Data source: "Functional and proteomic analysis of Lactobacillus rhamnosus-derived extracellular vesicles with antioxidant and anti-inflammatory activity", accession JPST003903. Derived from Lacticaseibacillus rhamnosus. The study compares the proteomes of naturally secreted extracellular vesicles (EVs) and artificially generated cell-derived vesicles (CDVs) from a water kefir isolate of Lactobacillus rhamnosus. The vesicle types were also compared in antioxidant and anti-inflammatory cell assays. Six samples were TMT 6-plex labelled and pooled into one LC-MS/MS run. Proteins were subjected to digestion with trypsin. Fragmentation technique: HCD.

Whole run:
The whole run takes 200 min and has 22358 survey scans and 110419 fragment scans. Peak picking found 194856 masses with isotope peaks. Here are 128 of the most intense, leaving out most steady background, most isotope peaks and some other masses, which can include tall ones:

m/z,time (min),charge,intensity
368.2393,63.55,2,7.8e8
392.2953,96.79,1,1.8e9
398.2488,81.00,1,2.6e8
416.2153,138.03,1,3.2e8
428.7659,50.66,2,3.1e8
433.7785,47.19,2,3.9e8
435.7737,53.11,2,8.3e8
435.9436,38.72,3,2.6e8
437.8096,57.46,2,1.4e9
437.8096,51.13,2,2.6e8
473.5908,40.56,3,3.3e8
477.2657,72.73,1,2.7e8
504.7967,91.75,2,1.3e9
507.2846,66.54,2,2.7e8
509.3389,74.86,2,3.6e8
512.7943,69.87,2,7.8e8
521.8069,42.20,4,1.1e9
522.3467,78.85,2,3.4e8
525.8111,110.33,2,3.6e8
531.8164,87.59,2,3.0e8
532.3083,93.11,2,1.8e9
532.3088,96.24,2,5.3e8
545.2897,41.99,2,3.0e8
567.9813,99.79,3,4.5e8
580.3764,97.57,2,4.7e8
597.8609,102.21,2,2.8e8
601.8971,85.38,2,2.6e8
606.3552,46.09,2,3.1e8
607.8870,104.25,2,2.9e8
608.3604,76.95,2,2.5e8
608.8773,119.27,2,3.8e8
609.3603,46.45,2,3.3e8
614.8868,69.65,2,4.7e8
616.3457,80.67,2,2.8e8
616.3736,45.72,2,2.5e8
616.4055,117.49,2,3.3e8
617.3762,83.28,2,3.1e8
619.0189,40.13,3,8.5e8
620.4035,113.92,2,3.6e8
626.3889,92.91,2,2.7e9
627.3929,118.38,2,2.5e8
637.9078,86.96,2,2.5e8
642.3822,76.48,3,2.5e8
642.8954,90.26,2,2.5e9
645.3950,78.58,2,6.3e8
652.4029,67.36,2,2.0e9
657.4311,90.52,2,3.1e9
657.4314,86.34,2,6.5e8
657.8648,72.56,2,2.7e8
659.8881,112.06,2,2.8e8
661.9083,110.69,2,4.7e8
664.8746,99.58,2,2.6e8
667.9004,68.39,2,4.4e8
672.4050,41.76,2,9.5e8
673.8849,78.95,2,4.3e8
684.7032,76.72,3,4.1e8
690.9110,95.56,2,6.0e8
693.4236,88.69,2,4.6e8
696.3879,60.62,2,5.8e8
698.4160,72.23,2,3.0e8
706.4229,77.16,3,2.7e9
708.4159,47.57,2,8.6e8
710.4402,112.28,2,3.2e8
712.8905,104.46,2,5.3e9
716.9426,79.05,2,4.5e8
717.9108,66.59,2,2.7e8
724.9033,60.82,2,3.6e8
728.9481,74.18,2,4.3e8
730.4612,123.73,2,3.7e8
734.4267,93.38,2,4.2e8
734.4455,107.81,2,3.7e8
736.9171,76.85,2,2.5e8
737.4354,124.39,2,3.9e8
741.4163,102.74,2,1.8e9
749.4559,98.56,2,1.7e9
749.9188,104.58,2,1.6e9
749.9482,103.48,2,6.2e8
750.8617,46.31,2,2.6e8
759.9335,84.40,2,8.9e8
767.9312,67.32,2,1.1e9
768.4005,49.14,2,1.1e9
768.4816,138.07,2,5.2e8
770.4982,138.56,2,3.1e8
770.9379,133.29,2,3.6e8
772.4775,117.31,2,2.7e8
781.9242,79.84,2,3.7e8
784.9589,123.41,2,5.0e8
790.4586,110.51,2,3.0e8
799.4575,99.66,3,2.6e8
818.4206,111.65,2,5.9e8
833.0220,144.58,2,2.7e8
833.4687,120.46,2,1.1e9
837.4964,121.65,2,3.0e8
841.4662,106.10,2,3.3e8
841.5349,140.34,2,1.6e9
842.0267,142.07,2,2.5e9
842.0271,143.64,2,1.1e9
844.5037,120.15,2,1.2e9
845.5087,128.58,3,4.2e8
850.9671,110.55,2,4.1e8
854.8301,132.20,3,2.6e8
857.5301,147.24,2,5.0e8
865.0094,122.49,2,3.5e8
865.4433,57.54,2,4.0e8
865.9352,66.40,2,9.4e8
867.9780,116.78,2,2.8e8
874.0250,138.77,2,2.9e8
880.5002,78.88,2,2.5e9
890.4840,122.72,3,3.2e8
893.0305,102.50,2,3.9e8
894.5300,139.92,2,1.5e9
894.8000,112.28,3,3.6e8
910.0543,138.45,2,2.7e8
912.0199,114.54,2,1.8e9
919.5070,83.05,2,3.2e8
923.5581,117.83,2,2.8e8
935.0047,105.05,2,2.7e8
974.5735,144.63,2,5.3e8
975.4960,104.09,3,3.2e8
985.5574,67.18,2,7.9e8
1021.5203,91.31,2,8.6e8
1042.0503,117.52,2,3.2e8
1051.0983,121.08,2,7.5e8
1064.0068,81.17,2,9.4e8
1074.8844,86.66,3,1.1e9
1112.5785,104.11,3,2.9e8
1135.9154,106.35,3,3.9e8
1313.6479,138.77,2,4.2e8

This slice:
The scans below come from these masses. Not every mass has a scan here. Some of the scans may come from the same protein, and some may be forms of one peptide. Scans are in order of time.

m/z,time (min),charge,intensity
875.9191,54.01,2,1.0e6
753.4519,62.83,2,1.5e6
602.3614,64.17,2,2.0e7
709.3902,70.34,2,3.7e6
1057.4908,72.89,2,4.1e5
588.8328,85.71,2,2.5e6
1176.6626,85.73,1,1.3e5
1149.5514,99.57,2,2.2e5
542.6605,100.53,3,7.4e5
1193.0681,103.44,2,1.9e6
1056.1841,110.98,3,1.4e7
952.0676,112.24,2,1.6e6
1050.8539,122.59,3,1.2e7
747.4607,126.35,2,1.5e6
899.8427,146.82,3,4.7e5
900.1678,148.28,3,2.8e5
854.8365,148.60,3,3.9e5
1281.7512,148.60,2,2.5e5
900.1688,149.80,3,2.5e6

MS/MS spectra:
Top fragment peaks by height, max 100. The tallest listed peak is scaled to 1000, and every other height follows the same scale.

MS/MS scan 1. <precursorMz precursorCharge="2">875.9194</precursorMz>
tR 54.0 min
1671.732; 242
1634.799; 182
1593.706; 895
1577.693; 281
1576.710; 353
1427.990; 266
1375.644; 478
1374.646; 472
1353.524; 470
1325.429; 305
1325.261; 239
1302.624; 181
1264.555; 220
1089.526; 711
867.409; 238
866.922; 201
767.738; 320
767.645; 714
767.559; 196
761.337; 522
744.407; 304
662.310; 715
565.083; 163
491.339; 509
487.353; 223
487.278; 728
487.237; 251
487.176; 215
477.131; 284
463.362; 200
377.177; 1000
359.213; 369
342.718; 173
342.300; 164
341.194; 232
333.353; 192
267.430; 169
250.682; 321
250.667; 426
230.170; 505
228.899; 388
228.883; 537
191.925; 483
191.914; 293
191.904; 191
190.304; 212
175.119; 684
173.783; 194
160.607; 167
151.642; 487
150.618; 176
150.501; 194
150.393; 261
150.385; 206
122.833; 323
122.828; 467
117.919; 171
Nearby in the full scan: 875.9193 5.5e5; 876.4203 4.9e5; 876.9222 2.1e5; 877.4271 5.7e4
Explained peaks:
175.119: y1+
230.170: cleaved tag
359.213: b1+
377.177: y3+
662.310: y6+
744.407: b5+
867.409: prec-NH3++
1089.526: b8+
1264.555: y12+
1374.646: b11+
1375.644: b11+ iso1
1576.710: b13+
Rank 1: (tmt)-EQSGLTEDAVDSDR
Confidence: 0.75

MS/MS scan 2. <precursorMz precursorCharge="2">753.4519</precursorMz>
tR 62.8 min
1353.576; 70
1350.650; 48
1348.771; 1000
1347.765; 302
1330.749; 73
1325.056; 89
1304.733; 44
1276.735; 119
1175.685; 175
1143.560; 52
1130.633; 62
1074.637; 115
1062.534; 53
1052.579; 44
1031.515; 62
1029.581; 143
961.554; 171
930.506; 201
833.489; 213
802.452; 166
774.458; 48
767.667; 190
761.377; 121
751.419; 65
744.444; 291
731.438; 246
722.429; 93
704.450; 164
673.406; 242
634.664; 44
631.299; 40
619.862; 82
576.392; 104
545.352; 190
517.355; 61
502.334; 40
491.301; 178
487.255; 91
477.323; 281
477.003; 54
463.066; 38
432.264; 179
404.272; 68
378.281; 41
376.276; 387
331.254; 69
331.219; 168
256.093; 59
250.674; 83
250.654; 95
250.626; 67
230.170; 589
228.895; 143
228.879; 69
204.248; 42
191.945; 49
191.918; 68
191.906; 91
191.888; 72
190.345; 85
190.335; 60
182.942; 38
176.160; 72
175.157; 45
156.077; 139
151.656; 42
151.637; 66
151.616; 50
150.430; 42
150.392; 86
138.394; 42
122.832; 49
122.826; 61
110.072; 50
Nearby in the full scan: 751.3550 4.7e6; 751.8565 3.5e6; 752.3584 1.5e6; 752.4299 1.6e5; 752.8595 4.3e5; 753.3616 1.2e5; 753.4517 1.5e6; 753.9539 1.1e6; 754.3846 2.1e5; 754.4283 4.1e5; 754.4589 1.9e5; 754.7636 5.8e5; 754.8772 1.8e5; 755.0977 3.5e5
Explained peaks:
230.170: cleaved tag
331.219: b1+
376.276: y1+
404.272: a2+
432.264: b2+
477.323: y2+
517.355: a3+
545.352: b3+
576.392: y3+
673.406: b4+
704.450: y4+
744.444: prec-H2O++
774.458: a5+
802.452: b5+
833.489: y5+
930.506: b6+
961.554: y6+
1029.581: b7+
1074.637: y7+
1130.633: b8+
1175.685: y8+
Rank 1: (tmt)-TTIQEQVTK(tmt)
Confidence: 0.99

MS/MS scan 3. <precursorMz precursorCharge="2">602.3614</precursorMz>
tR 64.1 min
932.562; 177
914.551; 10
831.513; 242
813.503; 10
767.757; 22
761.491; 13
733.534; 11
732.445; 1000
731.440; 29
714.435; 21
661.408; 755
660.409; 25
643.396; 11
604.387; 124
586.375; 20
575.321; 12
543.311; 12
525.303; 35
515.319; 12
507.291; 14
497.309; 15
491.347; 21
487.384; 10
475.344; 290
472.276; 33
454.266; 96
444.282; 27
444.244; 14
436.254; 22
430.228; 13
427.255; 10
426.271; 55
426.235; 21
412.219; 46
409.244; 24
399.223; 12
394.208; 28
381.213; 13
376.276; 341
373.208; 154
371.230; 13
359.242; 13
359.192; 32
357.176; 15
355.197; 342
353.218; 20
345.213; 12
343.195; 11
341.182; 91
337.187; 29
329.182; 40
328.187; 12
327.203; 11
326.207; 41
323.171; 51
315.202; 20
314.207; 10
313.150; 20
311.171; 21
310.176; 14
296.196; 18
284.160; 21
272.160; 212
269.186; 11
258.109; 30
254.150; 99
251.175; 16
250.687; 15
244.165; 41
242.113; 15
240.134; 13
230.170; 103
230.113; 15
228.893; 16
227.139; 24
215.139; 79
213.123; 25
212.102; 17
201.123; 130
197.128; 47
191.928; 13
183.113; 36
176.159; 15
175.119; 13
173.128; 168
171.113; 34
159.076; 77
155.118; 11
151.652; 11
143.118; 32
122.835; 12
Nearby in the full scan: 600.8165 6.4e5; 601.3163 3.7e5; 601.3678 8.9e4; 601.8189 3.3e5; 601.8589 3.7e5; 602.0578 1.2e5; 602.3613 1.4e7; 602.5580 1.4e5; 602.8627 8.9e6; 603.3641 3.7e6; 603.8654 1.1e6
Explained peaks:
143.118: internal-GI-CO
159.076: b2+
171.113: internal-GI
173.128: internal-TV-CO
183.113: internal-TV-H2O
197.128: internal-IT-H2O
201.123: internal-TV
215.139: internal-IT
230.170: cleaved tag
244.165: a3+
254.150: b3-H2O+
258.109: internal-AGE
272.160: b3+
296.196: internal-ITV-H2O
314.207: internal-ITV
329.182: internal-TVAG
345.213: a4+
355.197: b4-H2O+
357.176: internal-VAGE
371.230: internal-GITV
373.208: b4+
376.276: y1+
444.282: a5+
454.266: b5-H2O+
472.276: b5+
475.344: y2+
515.319: a6+
525.303: b6-H2O+
543.311: b6+
586.375: y3-H2O+
604.387: y3+
643.396: y4-H2O+
661.408: y4+
714.435: y5-H2O+
732.445: y5+
813.503: y6-H2O+
831.513: y6+
914.551: y7-H2O+
932.562: y7+
Rank 1: TGITVAGEVK(tmt)
Confidence: 0.99

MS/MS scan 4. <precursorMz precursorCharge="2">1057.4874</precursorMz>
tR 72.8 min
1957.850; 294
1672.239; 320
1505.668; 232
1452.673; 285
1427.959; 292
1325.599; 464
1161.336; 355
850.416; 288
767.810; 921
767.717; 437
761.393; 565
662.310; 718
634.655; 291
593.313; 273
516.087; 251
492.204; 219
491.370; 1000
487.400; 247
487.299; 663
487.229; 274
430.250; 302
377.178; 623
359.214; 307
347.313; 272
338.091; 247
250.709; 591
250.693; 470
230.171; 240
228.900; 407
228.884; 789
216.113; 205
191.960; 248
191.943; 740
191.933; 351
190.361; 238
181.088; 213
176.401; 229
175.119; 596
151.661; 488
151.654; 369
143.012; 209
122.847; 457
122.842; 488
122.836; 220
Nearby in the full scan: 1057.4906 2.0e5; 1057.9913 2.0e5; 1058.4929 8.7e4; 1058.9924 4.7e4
Explained peaks:
175.119: y1+
230.171: cleaved tag
359.214: b1+
377.178: y3+
430.250: b2+
492.204: y4+
593.313: b3+
662.310: y6+
850.416: b5+
1452.673: b11+
Rank 1: (tmt)-EAYEQSGLTEDAVDSDR
Confidence: 0.99

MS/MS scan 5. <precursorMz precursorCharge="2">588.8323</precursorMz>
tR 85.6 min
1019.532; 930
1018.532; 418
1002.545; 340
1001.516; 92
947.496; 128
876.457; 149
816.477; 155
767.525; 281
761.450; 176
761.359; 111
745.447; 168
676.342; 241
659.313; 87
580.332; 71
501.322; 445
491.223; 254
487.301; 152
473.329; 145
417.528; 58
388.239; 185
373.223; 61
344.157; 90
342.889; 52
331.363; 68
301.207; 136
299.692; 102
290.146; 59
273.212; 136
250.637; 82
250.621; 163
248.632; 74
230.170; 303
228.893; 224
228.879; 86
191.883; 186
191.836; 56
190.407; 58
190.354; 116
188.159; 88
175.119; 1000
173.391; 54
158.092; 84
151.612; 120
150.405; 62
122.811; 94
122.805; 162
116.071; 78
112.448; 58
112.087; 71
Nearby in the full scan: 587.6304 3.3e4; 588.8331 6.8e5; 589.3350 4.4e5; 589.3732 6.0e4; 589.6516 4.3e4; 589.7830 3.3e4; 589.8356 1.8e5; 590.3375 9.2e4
Explained peaks:
112.087: R-NH3 immonium
158.092: y1-NH3+
175.119: y1+
230.170: cleaved tag
273.212: a1+
290.146: y2+
301.207: b1+
344.157: y3-NH3+
388.239: b2+
473.329: a3+
501.322: b3+
659.313: y6-NH3+
676.342: y6+
745.447: b5+
816.477: b6+
876.457: y8+
1002.545: b8+
Rank 1: (tmt)-ASLPFAADR
Confidence: 0.99

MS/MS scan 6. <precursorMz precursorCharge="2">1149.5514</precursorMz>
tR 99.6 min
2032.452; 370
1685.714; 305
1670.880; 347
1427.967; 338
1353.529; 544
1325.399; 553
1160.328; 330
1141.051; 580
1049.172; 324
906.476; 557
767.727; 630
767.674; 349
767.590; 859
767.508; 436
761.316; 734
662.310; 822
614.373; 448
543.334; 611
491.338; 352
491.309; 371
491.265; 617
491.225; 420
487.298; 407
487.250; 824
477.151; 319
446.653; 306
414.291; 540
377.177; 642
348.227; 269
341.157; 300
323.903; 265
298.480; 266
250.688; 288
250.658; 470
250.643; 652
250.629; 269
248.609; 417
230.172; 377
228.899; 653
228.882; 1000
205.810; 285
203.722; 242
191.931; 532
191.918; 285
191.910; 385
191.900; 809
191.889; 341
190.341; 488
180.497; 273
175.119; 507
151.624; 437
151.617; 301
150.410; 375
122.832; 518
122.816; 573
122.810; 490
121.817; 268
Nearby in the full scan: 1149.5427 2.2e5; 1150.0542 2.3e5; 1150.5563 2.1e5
Compared with scan 4, the neutral mass is about 184.13 Da heavier. Shared peaks include that scan's y1+, y3+ and y6+. Moved by the same mass: that scan's b1+ to 543.334 (b3+ here), b2+ to 614.373 (b4+ here).
Explained peaks:
175.119: y1+
230.172: cleaved tag
377.177: y3+
414.291: b2+
543.334: b3+
614.373: b4+
662.310: y6+
906.476: b6+
Rank 1: (tmt)-AIEAYEQSGLTEDAVDSDR
Confidence: 0.90

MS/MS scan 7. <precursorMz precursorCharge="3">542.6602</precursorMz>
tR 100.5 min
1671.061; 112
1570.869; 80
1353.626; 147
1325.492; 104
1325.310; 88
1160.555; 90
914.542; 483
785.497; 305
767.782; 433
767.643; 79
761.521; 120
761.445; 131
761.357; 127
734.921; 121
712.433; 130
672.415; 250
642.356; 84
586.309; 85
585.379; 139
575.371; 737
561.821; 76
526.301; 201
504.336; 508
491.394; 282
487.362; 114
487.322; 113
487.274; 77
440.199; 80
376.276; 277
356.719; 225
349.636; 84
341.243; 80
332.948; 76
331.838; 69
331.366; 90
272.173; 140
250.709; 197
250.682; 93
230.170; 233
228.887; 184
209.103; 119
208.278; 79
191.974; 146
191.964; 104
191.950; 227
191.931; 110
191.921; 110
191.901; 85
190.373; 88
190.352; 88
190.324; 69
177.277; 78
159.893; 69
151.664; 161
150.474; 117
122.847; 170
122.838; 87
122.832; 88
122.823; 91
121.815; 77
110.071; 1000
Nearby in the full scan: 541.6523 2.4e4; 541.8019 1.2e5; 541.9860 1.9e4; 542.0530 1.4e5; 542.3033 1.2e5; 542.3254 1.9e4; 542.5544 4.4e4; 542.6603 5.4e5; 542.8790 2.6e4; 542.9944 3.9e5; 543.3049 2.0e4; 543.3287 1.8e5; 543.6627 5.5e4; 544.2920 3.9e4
Explained peaks:
110.071: H immonium
209.103: internal-HA
230.170: cleaved tag
356.719: y4++
376.276: y1+
504.336: y2+
526.301: b7++
561.821: b8++
575.371: y3+
585.379: b3+
642.356: y9++
672.415: b4+
712.433: y4+
785.497: b5+
914.542: b6+
Rank 1: (tmt)-ILESLEHAQK(tmt)
Confidence: 0.99

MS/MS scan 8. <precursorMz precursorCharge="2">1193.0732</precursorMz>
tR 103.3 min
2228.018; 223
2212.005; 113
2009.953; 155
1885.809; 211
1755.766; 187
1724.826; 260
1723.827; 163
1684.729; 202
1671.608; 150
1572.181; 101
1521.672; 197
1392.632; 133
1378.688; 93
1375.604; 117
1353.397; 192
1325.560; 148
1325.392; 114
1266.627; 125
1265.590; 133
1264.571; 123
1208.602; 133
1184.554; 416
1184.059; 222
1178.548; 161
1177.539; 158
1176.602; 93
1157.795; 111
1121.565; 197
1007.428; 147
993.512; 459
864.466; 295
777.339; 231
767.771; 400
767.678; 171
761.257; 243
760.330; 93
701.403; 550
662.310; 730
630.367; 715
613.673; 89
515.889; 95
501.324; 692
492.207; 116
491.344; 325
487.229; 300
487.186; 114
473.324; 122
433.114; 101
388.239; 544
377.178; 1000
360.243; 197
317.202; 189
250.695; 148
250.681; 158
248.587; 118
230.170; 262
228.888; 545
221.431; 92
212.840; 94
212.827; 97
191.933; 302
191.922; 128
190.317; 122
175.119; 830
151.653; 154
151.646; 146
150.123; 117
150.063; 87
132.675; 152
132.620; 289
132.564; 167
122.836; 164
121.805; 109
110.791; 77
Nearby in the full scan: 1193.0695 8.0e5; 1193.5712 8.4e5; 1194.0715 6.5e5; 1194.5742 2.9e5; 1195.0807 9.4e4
Compared with scan 6, this peptide measures about 87.04 Da heavier. Shared peaks include scan 6's y1+, y3+ and y6+. Shifted by that mass: that scan's b2+ to 501.324 (b3+ here), b3+ to 630.367 (b4+ here), b4+ to 701.403 (b5+ here), b6+ to 993.512 (b7+ here).
Explained peaks:
175.119: y1+
230.170: cleaved tag
317.202: b1+
360.243: a2+
377.178: y3+
388.239: b2+
473.324: a3+
492.207: y4+
501.324: b3+
630.367: b4+
662.310: y6+
701.403: b5+
777.339: y7+
864.466: b6+
993.512: b7+
1007.428: y9+
1121.565: b8+
1177.539: y11+
1178.548: y11+ iso1
1184.059: prec-H2O++
1184.554: prec-NH3++
1208.602: b9+
1264.571: y12+
1375.604: y13-NH3+
1392.632: y13+
1521.672: y14+
1684.729: y15+
1723.827: b14+
1724.826: b14+ iso1
1755.766: y16+
Rank 1: (tmt)-SAIEAYEQSGLTEDAVDSDR
Confidence: 0.99

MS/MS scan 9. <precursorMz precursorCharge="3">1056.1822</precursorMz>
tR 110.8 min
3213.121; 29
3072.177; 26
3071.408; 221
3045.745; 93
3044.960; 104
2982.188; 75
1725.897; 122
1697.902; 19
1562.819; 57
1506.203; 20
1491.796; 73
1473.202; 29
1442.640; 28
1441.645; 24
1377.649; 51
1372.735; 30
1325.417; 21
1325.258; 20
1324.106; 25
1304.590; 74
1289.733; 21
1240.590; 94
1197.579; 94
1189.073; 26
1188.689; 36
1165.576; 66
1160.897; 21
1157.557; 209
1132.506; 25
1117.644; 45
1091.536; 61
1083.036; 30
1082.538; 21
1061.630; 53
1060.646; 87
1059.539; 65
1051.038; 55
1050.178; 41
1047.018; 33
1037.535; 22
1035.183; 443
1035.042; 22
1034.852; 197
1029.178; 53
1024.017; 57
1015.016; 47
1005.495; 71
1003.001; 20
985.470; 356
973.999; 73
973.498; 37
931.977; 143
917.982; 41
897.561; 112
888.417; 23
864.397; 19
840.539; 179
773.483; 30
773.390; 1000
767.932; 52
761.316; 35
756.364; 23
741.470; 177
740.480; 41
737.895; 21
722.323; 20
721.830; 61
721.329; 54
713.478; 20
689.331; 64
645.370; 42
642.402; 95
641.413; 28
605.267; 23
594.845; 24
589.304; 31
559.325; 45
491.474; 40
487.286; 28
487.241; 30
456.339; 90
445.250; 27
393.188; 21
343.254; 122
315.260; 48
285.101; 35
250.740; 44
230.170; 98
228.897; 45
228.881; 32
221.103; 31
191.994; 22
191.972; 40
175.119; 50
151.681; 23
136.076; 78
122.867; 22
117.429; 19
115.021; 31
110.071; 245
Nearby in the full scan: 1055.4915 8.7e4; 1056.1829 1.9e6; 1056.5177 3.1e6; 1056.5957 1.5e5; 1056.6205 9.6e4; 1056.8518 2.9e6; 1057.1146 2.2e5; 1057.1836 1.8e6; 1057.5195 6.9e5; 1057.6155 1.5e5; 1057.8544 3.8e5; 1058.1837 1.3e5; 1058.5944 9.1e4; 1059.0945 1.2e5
Explained peaks:
110.071: H immonium
136.076: Y immonium
175.119: y1+
230.170: cleaved tag
285.101: internal-HM(ox)
315.260: a1+
343.254: b1+
445.250: y4+
456.339: b2+
589.304: y6+
642.402: b4+
689.331: y14-CH4SO++
713.478: a5+
721.329: y14++
721.830: y14++ iso1
741.470: b5+
756.364: y8-NH3+
773.390: y8+
840.539: b6+
888.417: y9+
897.561: b7+
931.977: b16++
985.470: y10+
1005.495: b17++
1034.852: prec-CH4SO+++
1035.183: prec-CH4SO+++ iso1
1047.018: b18-H2O++
1050.178: prec-H2O+++
1082.538: b19-H2O++
1083.036: b19-H2O++ iso1
1091.536: b19++
1117.644: b9+
1157.557: y12+
1188.689: b10+
1197.579: b21++
1240.590: y13-CH4SO+
1289.733: b11+
1304.590: y13+
1377.649: y14-CH4SO+
1441.645: y14+
1442.640: y14+ iso1
1491.796: b13+
1562.819: b14+
1697.902: a15+
1725.897: b15+
Rank 1: (tmt)-ILGEVVGYGATSDAYHM(ox)TAPDPSGSQAAR
Confidence: 0.99

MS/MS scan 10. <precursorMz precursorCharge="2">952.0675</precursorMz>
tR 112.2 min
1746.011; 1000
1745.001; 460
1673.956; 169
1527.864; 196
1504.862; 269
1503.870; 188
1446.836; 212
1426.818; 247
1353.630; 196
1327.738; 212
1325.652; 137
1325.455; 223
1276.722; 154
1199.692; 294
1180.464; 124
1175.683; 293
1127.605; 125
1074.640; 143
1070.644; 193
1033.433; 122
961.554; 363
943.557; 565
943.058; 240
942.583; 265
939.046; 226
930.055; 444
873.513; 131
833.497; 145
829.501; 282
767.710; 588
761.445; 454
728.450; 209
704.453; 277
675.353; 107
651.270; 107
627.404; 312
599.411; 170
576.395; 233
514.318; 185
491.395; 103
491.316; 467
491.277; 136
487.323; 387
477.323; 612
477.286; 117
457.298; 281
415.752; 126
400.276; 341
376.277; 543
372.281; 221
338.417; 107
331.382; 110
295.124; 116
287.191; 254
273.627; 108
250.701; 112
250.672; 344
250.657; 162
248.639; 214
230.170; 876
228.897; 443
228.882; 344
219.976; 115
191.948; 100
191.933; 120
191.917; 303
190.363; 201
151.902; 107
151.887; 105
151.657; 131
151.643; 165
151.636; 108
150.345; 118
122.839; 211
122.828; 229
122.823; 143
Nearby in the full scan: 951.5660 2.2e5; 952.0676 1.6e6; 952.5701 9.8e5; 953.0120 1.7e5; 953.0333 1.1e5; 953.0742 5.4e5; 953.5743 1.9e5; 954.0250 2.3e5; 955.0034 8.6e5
Relative to scan 2, the neutral mass is about 397.23 Da heavier. Shared peaks include scan 2's y1+, y2+, y3+, y4+, y5+, y6+, y7+ and y8+. Shifted by that mass: that scan's b1+ to 728.450 (b6+ here), b2+ to 829.501 (b7+ here), b3+ to 942.583 (b8+ here), b4+ to 1070.644 (b9+ here), b5+ to 1199.692 (b10+ here).
Explained peaks:
230.170: cleaved tag
287.191: b1+
372.281: a2+
376.277: y1+
400.276: b2+
457.298: b3+
477.323: y2+
514.318: b4+
576.395: y3+
599.411: a5+
627.404: b5+
704.453: y4+
728.450: b6+
829.501: b7+
833.497: y5+
942.583: b8+
943.058: prec-H2O++
943.557: prec-NH3++
961.554: y6+
1070.644: b9+
1074.640: y7+
1175.683: y8+
1199.692: b10+
1276.722: y9+
1327.738: b11+
1426.818: b12+
1446.836: y11+
1503.870: y12+
1504.862: y12+ iso1
1527.864: b13+
Rank 1: (tmt)-GIGGLTTIQEQVTK(tmt)
Confidence: 0.99

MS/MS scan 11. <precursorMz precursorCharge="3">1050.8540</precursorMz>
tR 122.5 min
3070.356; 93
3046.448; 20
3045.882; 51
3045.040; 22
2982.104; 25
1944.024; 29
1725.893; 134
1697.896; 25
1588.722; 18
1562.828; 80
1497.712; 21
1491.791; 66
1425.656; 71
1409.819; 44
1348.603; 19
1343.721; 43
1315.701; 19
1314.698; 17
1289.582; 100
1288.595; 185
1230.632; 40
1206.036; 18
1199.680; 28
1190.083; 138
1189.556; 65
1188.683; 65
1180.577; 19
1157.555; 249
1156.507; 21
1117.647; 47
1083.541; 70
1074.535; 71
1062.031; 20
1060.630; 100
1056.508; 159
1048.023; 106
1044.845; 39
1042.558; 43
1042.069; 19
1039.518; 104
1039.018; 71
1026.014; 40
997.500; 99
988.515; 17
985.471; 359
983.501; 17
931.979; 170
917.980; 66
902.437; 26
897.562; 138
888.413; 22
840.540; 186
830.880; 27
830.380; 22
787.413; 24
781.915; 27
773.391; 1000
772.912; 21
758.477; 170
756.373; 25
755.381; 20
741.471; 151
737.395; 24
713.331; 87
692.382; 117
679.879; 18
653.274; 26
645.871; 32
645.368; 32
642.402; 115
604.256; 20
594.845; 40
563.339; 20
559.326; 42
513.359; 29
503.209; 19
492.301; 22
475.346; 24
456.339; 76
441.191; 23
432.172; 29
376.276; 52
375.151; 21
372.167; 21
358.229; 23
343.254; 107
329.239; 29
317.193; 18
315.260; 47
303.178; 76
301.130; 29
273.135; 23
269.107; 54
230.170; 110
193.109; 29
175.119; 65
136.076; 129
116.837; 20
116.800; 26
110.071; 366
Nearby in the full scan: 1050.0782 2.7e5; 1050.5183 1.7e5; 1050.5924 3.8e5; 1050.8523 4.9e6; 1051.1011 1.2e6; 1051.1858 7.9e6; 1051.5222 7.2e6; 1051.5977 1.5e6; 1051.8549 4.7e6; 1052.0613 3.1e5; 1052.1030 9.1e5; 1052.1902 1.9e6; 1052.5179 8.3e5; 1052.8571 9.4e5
Against scan 9, this peptide measures about 15.98 Da lighter. Shared peaks include scan 9's b14+, b15+, b16++, y1+, y8+, y9+, y10+ and y12+. Moved by the same mass, divided by the ion's charge: that scan's b17++ to 997.500, b19++ to 1083.541, y13+ to 1288.595, y14+ to 1425.656, y14++ to 713.331.
Explained peaks:
110.071: H immonium
136.076: Y immonium
175.119: y1+
230.170: cleaved tag
269.107: internal-HM
273.135: internal-YH-CO
301.130: internal-YH
315.260: a1+
317.193: y3+
343.254: b1+
372.167: internal-AYH
375.151: internal-ATSD
432.172: internal-YHM
441.191: internal-HMTA
456.339: b2+
503.209: internal-AYHM
513.359: b3+
642.402: b4+
713.331: y14++
741.471: b5+
755.381: y8-H2O+
773.391: y8+
830.380: y16++
830.880: y16++ iso1
840.540: b6+
888.413: y9+
897.562: b7+
931.979: b16++
985.471: y10+
997.500: b17++
1039.018: b18-H2O++
1039.518: b18-H2O++ iso1
1044.845: prec-H2O+++
1048.023: b18++
1056.508: y11+
1060.630: b8+
1074.535: b19-H2O++
1083.541: b19++
1117.647: b9+
1157.555: y12+
1180.577: b21-H2O++
1188.683: b10+
1288.595: y13+
1425.656: y14+
1491.791: b13+
1562.828: b14+
1588.722: y15+
1697.896: a15+
1725.893: b15+
Rank 1: (tmt)-ILGEVVGYGATSDAYHMTAPDPSGSQAAR
Confidence: 0.99
Likely also present: (tmt)-VYAEPQAQNIPWVK(tmt) (2+), giving y1+ 376.276, y2+ 475.346, b2+ 492.301, b3+ 563.339, b4+ 692.382, y4+ 758.477, b9+ 1230.632, b10+ 1343.721, y10+ 1409.819

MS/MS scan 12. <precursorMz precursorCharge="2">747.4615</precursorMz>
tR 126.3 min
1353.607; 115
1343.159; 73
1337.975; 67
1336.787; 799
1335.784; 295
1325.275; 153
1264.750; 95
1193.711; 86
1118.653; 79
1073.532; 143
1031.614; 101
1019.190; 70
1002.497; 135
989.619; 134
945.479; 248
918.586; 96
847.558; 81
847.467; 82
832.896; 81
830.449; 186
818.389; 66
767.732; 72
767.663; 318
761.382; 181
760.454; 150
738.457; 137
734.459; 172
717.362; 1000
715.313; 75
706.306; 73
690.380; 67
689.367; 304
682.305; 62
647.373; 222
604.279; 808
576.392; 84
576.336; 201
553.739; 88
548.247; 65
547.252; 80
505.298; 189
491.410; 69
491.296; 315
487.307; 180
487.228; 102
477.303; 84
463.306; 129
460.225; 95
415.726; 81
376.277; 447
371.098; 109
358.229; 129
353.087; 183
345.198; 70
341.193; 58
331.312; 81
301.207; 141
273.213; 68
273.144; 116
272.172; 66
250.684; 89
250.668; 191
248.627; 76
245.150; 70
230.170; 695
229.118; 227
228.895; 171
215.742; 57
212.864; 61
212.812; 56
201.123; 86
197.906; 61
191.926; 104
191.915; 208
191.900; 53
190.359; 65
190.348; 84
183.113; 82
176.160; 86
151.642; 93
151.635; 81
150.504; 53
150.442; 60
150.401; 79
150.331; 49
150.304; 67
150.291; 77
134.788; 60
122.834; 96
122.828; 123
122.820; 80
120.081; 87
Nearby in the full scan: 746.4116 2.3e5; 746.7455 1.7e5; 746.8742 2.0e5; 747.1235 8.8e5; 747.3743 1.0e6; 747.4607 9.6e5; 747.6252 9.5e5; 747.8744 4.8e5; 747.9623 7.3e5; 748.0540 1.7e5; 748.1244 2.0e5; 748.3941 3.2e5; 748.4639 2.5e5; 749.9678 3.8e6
Explained peaks:
120.081: F immonium
230.170: cleaved tag
273.213: a1+
301.207: b1+
358.229: b2+
376.277: y1+
463.306: y2+
477.303: a3+
505.298: b3+
576.336: b4+
576.392: y3+
647.373: b5+
734.459: y5+
738.457: prec-H2O++
760.454: b6+
847.558: y6+
918.586: y7+
989.619: y8+
1031.614: b9+
1118.653: b10+
1193.711: y10+
Rank 1: (tmt)-AGFAALSALSK(tmt)
Confidence: 0.99

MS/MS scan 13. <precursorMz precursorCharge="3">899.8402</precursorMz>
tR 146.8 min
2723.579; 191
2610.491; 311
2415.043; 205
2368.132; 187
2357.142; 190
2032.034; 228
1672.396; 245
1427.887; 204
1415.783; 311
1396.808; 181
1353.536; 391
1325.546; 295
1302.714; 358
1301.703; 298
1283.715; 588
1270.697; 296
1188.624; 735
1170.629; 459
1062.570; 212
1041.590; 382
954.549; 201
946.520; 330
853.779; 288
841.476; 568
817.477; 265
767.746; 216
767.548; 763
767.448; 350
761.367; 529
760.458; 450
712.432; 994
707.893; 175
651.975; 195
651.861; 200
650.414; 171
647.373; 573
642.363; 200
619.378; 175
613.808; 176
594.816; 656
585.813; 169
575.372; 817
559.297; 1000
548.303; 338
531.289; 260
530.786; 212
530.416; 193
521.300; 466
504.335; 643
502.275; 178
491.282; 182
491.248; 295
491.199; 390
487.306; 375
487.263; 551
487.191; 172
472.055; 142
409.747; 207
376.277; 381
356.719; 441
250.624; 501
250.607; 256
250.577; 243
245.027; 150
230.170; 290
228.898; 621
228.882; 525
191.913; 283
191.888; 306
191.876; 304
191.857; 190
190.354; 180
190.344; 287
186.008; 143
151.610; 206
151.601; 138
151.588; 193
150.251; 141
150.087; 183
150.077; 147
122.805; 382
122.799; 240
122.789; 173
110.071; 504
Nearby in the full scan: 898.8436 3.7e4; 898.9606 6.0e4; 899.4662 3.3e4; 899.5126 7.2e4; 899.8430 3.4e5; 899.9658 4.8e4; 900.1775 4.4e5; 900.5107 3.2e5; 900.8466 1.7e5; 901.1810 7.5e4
Relative to scan 7, the neutral mass is about 1071.54 Da heavier. Recurring here: scan 7's y1+, y2+, y3+, y4+, y4++ and y9++.
Explained peaks:
110.071: H immonium
230.170: cleaved tag
356.719: y4++
376.277: y1+
487.306: y2-NH3+
504.335: y2+
521.300: y7++
548.303: b3+
575.372: y3+
619.378: a4+
642.363: y9++
647.373: b4+
712.432: y4+
760.458: b5+
817.477: b6+
841.476: y5+
946.520: b7+
954.549: y6+
1041.590: y7+
1170.629: y8+
1188.624: b11+
1283.715: y9+
1301.703: b12+
1302.714: b12+ iso1
1396.808: y10+
Rank 1: (tmt)-NGFVLGEGGGALILESLEHAQK(tmt)
Confidence: 0.99

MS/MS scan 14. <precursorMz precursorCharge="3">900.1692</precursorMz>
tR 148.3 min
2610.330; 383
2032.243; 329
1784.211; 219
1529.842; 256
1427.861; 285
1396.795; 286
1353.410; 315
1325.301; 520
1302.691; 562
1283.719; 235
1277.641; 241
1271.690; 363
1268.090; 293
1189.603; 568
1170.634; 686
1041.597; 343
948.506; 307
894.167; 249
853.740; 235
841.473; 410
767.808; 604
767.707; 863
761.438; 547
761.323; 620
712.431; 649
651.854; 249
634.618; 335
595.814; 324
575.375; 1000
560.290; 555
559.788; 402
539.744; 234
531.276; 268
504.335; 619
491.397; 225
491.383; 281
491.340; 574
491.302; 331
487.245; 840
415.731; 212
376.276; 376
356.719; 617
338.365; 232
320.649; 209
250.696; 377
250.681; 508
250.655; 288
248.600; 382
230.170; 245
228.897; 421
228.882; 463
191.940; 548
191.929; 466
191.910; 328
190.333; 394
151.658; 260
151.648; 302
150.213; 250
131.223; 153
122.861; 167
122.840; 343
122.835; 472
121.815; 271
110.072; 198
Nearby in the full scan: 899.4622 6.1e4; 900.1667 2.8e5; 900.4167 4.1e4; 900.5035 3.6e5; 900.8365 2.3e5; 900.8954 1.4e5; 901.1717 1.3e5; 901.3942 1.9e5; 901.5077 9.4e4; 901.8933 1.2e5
Against scan 13, the neutral mass is about 0.99 Da heavier. Shared peaks include scan 13's y3+, y4+, y4++, y5+, y7+, y8+, y9+ and y10+. Moved by the same mass: scan 13's b5+ to 761.438, b11+ to 1189.603, b12+ to 1302.691.
Explained peaks:
110.072: H immonium
230.170: cleaved tag
356.719: y4++
376.276: y1+
504.335: y2+
531.276: b3-H2O+
575.375: y3+
712.431: y4+
761.438: b5+
841.473: y5+
894.167: prec-H2O+++
1041.597: y7+
1170.634: y8+
1189.603: b11+
1283.719: y9+
1302.691: b12+
1396.795: y10+
Rank 1: (tmt)-N(deam)GFVLGEGGGALILESLEHAQK(tmt)
Confidence: 0.85

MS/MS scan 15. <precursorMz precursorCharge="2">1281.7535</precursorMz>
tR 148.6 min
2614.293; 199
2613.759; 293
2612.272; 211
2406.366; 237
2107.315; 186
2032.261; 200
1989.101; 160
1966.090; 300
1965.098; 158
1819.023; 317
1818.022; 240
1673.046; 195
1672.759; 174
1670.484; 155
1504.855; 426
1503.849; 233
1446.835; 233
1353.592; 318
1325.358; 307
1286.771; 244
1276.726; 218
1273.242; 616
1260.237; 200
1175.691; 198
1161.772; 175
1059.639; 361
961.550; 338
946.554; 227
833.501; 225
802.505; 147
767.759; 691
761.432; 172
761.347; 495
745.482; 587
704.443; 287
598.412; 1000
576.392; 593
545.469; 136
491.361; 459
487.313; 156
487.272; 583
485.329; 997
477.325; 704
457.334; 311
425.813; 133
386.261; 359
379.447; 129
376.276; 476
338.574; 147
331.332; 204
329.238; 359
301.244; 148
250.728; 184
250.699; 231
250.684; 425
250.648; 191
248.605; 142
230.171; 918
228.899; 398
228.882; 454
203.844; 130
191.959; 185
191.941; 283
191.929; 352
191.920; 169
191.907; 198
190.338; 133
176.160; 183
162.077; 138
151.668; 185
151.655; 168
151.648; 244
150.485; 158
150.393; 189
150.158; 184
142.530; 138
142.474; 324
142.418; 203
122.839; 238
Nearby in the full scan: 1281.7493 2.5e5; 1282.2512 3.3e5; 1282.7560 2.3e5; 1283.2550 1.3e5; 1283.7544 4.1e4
Against scan 10, this peptide measures about 659.37 Da heavier. Recurring here: that scan's y3+, y4+, y5+, y6+, y8+, y9+, y11+ and y12+. Moved by the same mass: scan 10's b1+ to 946.554 (b8+ here), b2+ to 1059.639 (b9+ here), b5+ to 1286.771 (b12+ here).
Explained peaks:
230.171: cleaved tag
301.244: a1+
329.238: b1+
376.276: y1+
386.261: b2+
457.334: a3+
477.325: y2+
485.329: b3+
576.392: y3+
598.412: b4+
704.443: y4+
745.482: b5+
802.505: b6+
833.501: y5+
946.554: b8+
961.550: y6+
1059.639: b9+
1175.691: y8+
1273.242: prec-NH3++
1276.726: y9+
1286.771: b12+
1446.835: y11+
1503.849: y12+
1818.022: y16+
1819.023: y16+ iso1
1965.098: y17+
1966.090: y17+ iso1
Rank 1: (tmt)-VGVIFGSGIGGLTTIQEQVTK(tmt)
Confidence: 0.99

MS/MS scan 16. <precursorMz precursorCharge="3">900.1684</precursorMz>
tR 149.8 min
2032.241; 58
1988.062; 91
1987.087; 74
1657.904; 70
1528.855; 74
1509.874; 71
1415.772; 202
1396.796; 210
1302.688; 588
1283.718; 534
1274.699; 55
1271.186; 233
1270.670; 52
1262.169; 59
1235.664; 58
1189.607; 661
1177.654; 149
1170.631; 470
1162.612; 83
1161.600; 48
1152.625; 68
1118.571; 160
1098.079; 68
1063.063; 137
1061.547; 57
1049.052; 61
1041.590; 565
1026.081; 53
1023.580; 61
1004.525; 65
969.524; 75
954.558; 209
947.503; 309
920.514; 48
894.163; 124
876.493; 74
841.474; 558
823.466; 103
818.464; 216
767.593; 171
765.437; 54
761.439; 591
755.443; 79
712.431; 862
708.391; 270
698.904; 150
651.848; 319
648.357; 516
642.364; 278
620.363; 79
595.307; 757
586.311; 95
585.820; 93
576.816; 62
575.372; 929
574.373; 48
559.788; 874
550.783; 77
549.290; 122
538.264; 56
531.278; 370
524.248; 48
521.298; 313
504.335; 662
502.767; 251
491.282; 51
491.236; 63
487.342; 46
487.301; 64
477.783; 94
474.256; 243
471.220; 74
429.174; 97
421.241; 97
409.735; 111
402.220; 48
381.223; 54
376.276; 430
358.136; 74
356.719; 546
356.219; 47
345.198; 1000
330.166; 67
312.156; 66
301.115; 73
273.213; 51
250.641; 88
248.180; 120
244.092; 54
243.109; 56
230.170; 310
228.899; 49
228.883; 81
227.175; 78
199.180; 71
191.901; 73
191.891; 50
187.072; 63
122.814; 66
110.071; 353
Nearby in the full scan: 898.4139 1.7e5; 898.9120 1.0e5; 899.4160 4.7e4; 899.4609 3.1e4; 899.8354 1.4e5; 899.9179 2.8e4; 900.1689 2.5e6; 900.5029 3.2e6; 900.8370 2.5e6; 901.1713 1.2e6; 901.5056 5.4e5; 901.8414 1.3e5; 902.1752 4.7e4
The same precursor as scan 14. Recurring here: that scan's y3+, y4+, y4++, y5+, y7+, y8+, y9+ and y10+.
Explained peaks:
110.071: H immonium
187.072: internal-GE
199.180: internal-LI-CO
227.175: internal-LI
230.170: cleaved tag
243.109: internal-GGGA
244.092: internal-GEG
301.115: internal-GEGG
312.156: internal-LES-H2O
330.166: internal-LES
345.198: b1+
356.219: internal-ILE
356.719: y4++
376.276: y1+
402.220: b2+
421.241: y5++
477.783: y6++
504.335: y2+
521.298: y7++
531.278: b3-H2O+
549.290: b3+
575.372: y3+
576.816: y8-H2O++
585.820: y8++
620.363: a4+
642.364: y9++
648.357: b4+
698.904: y10++
712.431: y4+
755.443: y11++
761.439: b5+
818.464: b6+
823.466: y5-H2O+
841.474: y5+
876.493: y15++
894.163: prec-H2O+++
947.503: b7+
954.558: y6+
969.524: y17++
1004.525: b8+
1023.580: y7-H2O+
1026.081: y18++
1041.590: y7+
1061.547: b9+
1098.079: b20++
1118.571: b10+
1152.625: y8-H2O+
1170.631: y8+
1177.654: y21++
1189.607: b11+
1274.699: a12+
1283.718: y9+
1302.688: b12+
1396.796: y10+
1415.772: b13+
1509.874: y11+
1528.855: b14+
1657.904: b15+
Rank 1: (tmt)-N(deam)GFVLGEGGGALILESLEHAQK(tmt)
Confidence: 0.99

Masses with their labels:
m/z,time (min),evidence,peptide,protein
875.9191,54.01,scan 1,(tmt)-EQSGLTEDAVDSDR (uncertain),"fabF, if the peptide is right"
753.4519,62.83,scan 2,(tmt)-TTIQEQVTK(tmt),fabF
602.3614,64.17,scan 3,TGITVAGEVK(tmt),fabF
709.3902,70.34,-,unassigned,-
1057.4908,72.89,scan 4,(tmt)-EAYEQSGLTEDAVDSDR,fabF
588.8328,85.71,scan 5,(tmt)-ASLPFAADR,fabF
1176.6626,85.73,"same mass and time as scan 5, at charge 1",(tmt)-ASLPFAADR,fabF
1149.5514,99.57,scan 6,(tmt)-AIEAYEQSGLTEDAVDSDR,fabF
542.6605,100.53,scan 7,(tmt)-ILESLEHAQK(tmt),fabF
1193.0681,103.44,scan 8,(tmt)-SAIEAYEQSGLTEDAVDSDR,fabF
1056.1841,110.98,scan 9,(tmt)-ILGEVVGYGATSDAYHM(ox)TAPDPSGSQAAR,fabF
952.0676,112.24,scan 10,(tmt)-GIGGLTTIQEQVTK(tmt),fabF
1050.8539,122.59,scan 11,(tmt)-ILGEVVGYGATSDAYHMTAPDPSGSQAAR,fabF
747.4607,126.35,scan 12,(tmt)-AGFAALSALSK(tmt),fabF
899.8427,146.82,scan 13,(tmt)-NGFVLGEGGGALILESLEHAQK(tmt),fabF
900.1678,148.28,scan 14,(tmt)-N(deam)GFVLGEGGGALILESLEHAQK(tmt),fabF
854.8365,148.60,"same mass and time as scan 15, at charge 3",(tmt)-VGVIFGSGIGGLTTIQEQVTK(tmt),fabF
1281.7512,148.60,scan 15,(tmt)-VGVIFGSGIGGLTTIQEQVTK(tmt),fabF
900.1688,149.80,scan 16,(tmt)-N(deam)GFVLGEGGGALILESLEHAQK(tmt),fabF

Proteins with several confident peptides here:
- Scans 2, 3, 4, 5, 6, 7, 8, 9, 10, 11, 12, 13, 14, 15 and 16: 12 peptides of 3-oxoacyl-[acyl-carrier-protein] synthase 2 (fabF, A0AB74IBG8). These scans cover residues 50-59, 85-125, 205-215, 222-252 and 257-285 of its 412 residues. Scan 1 may belong here too.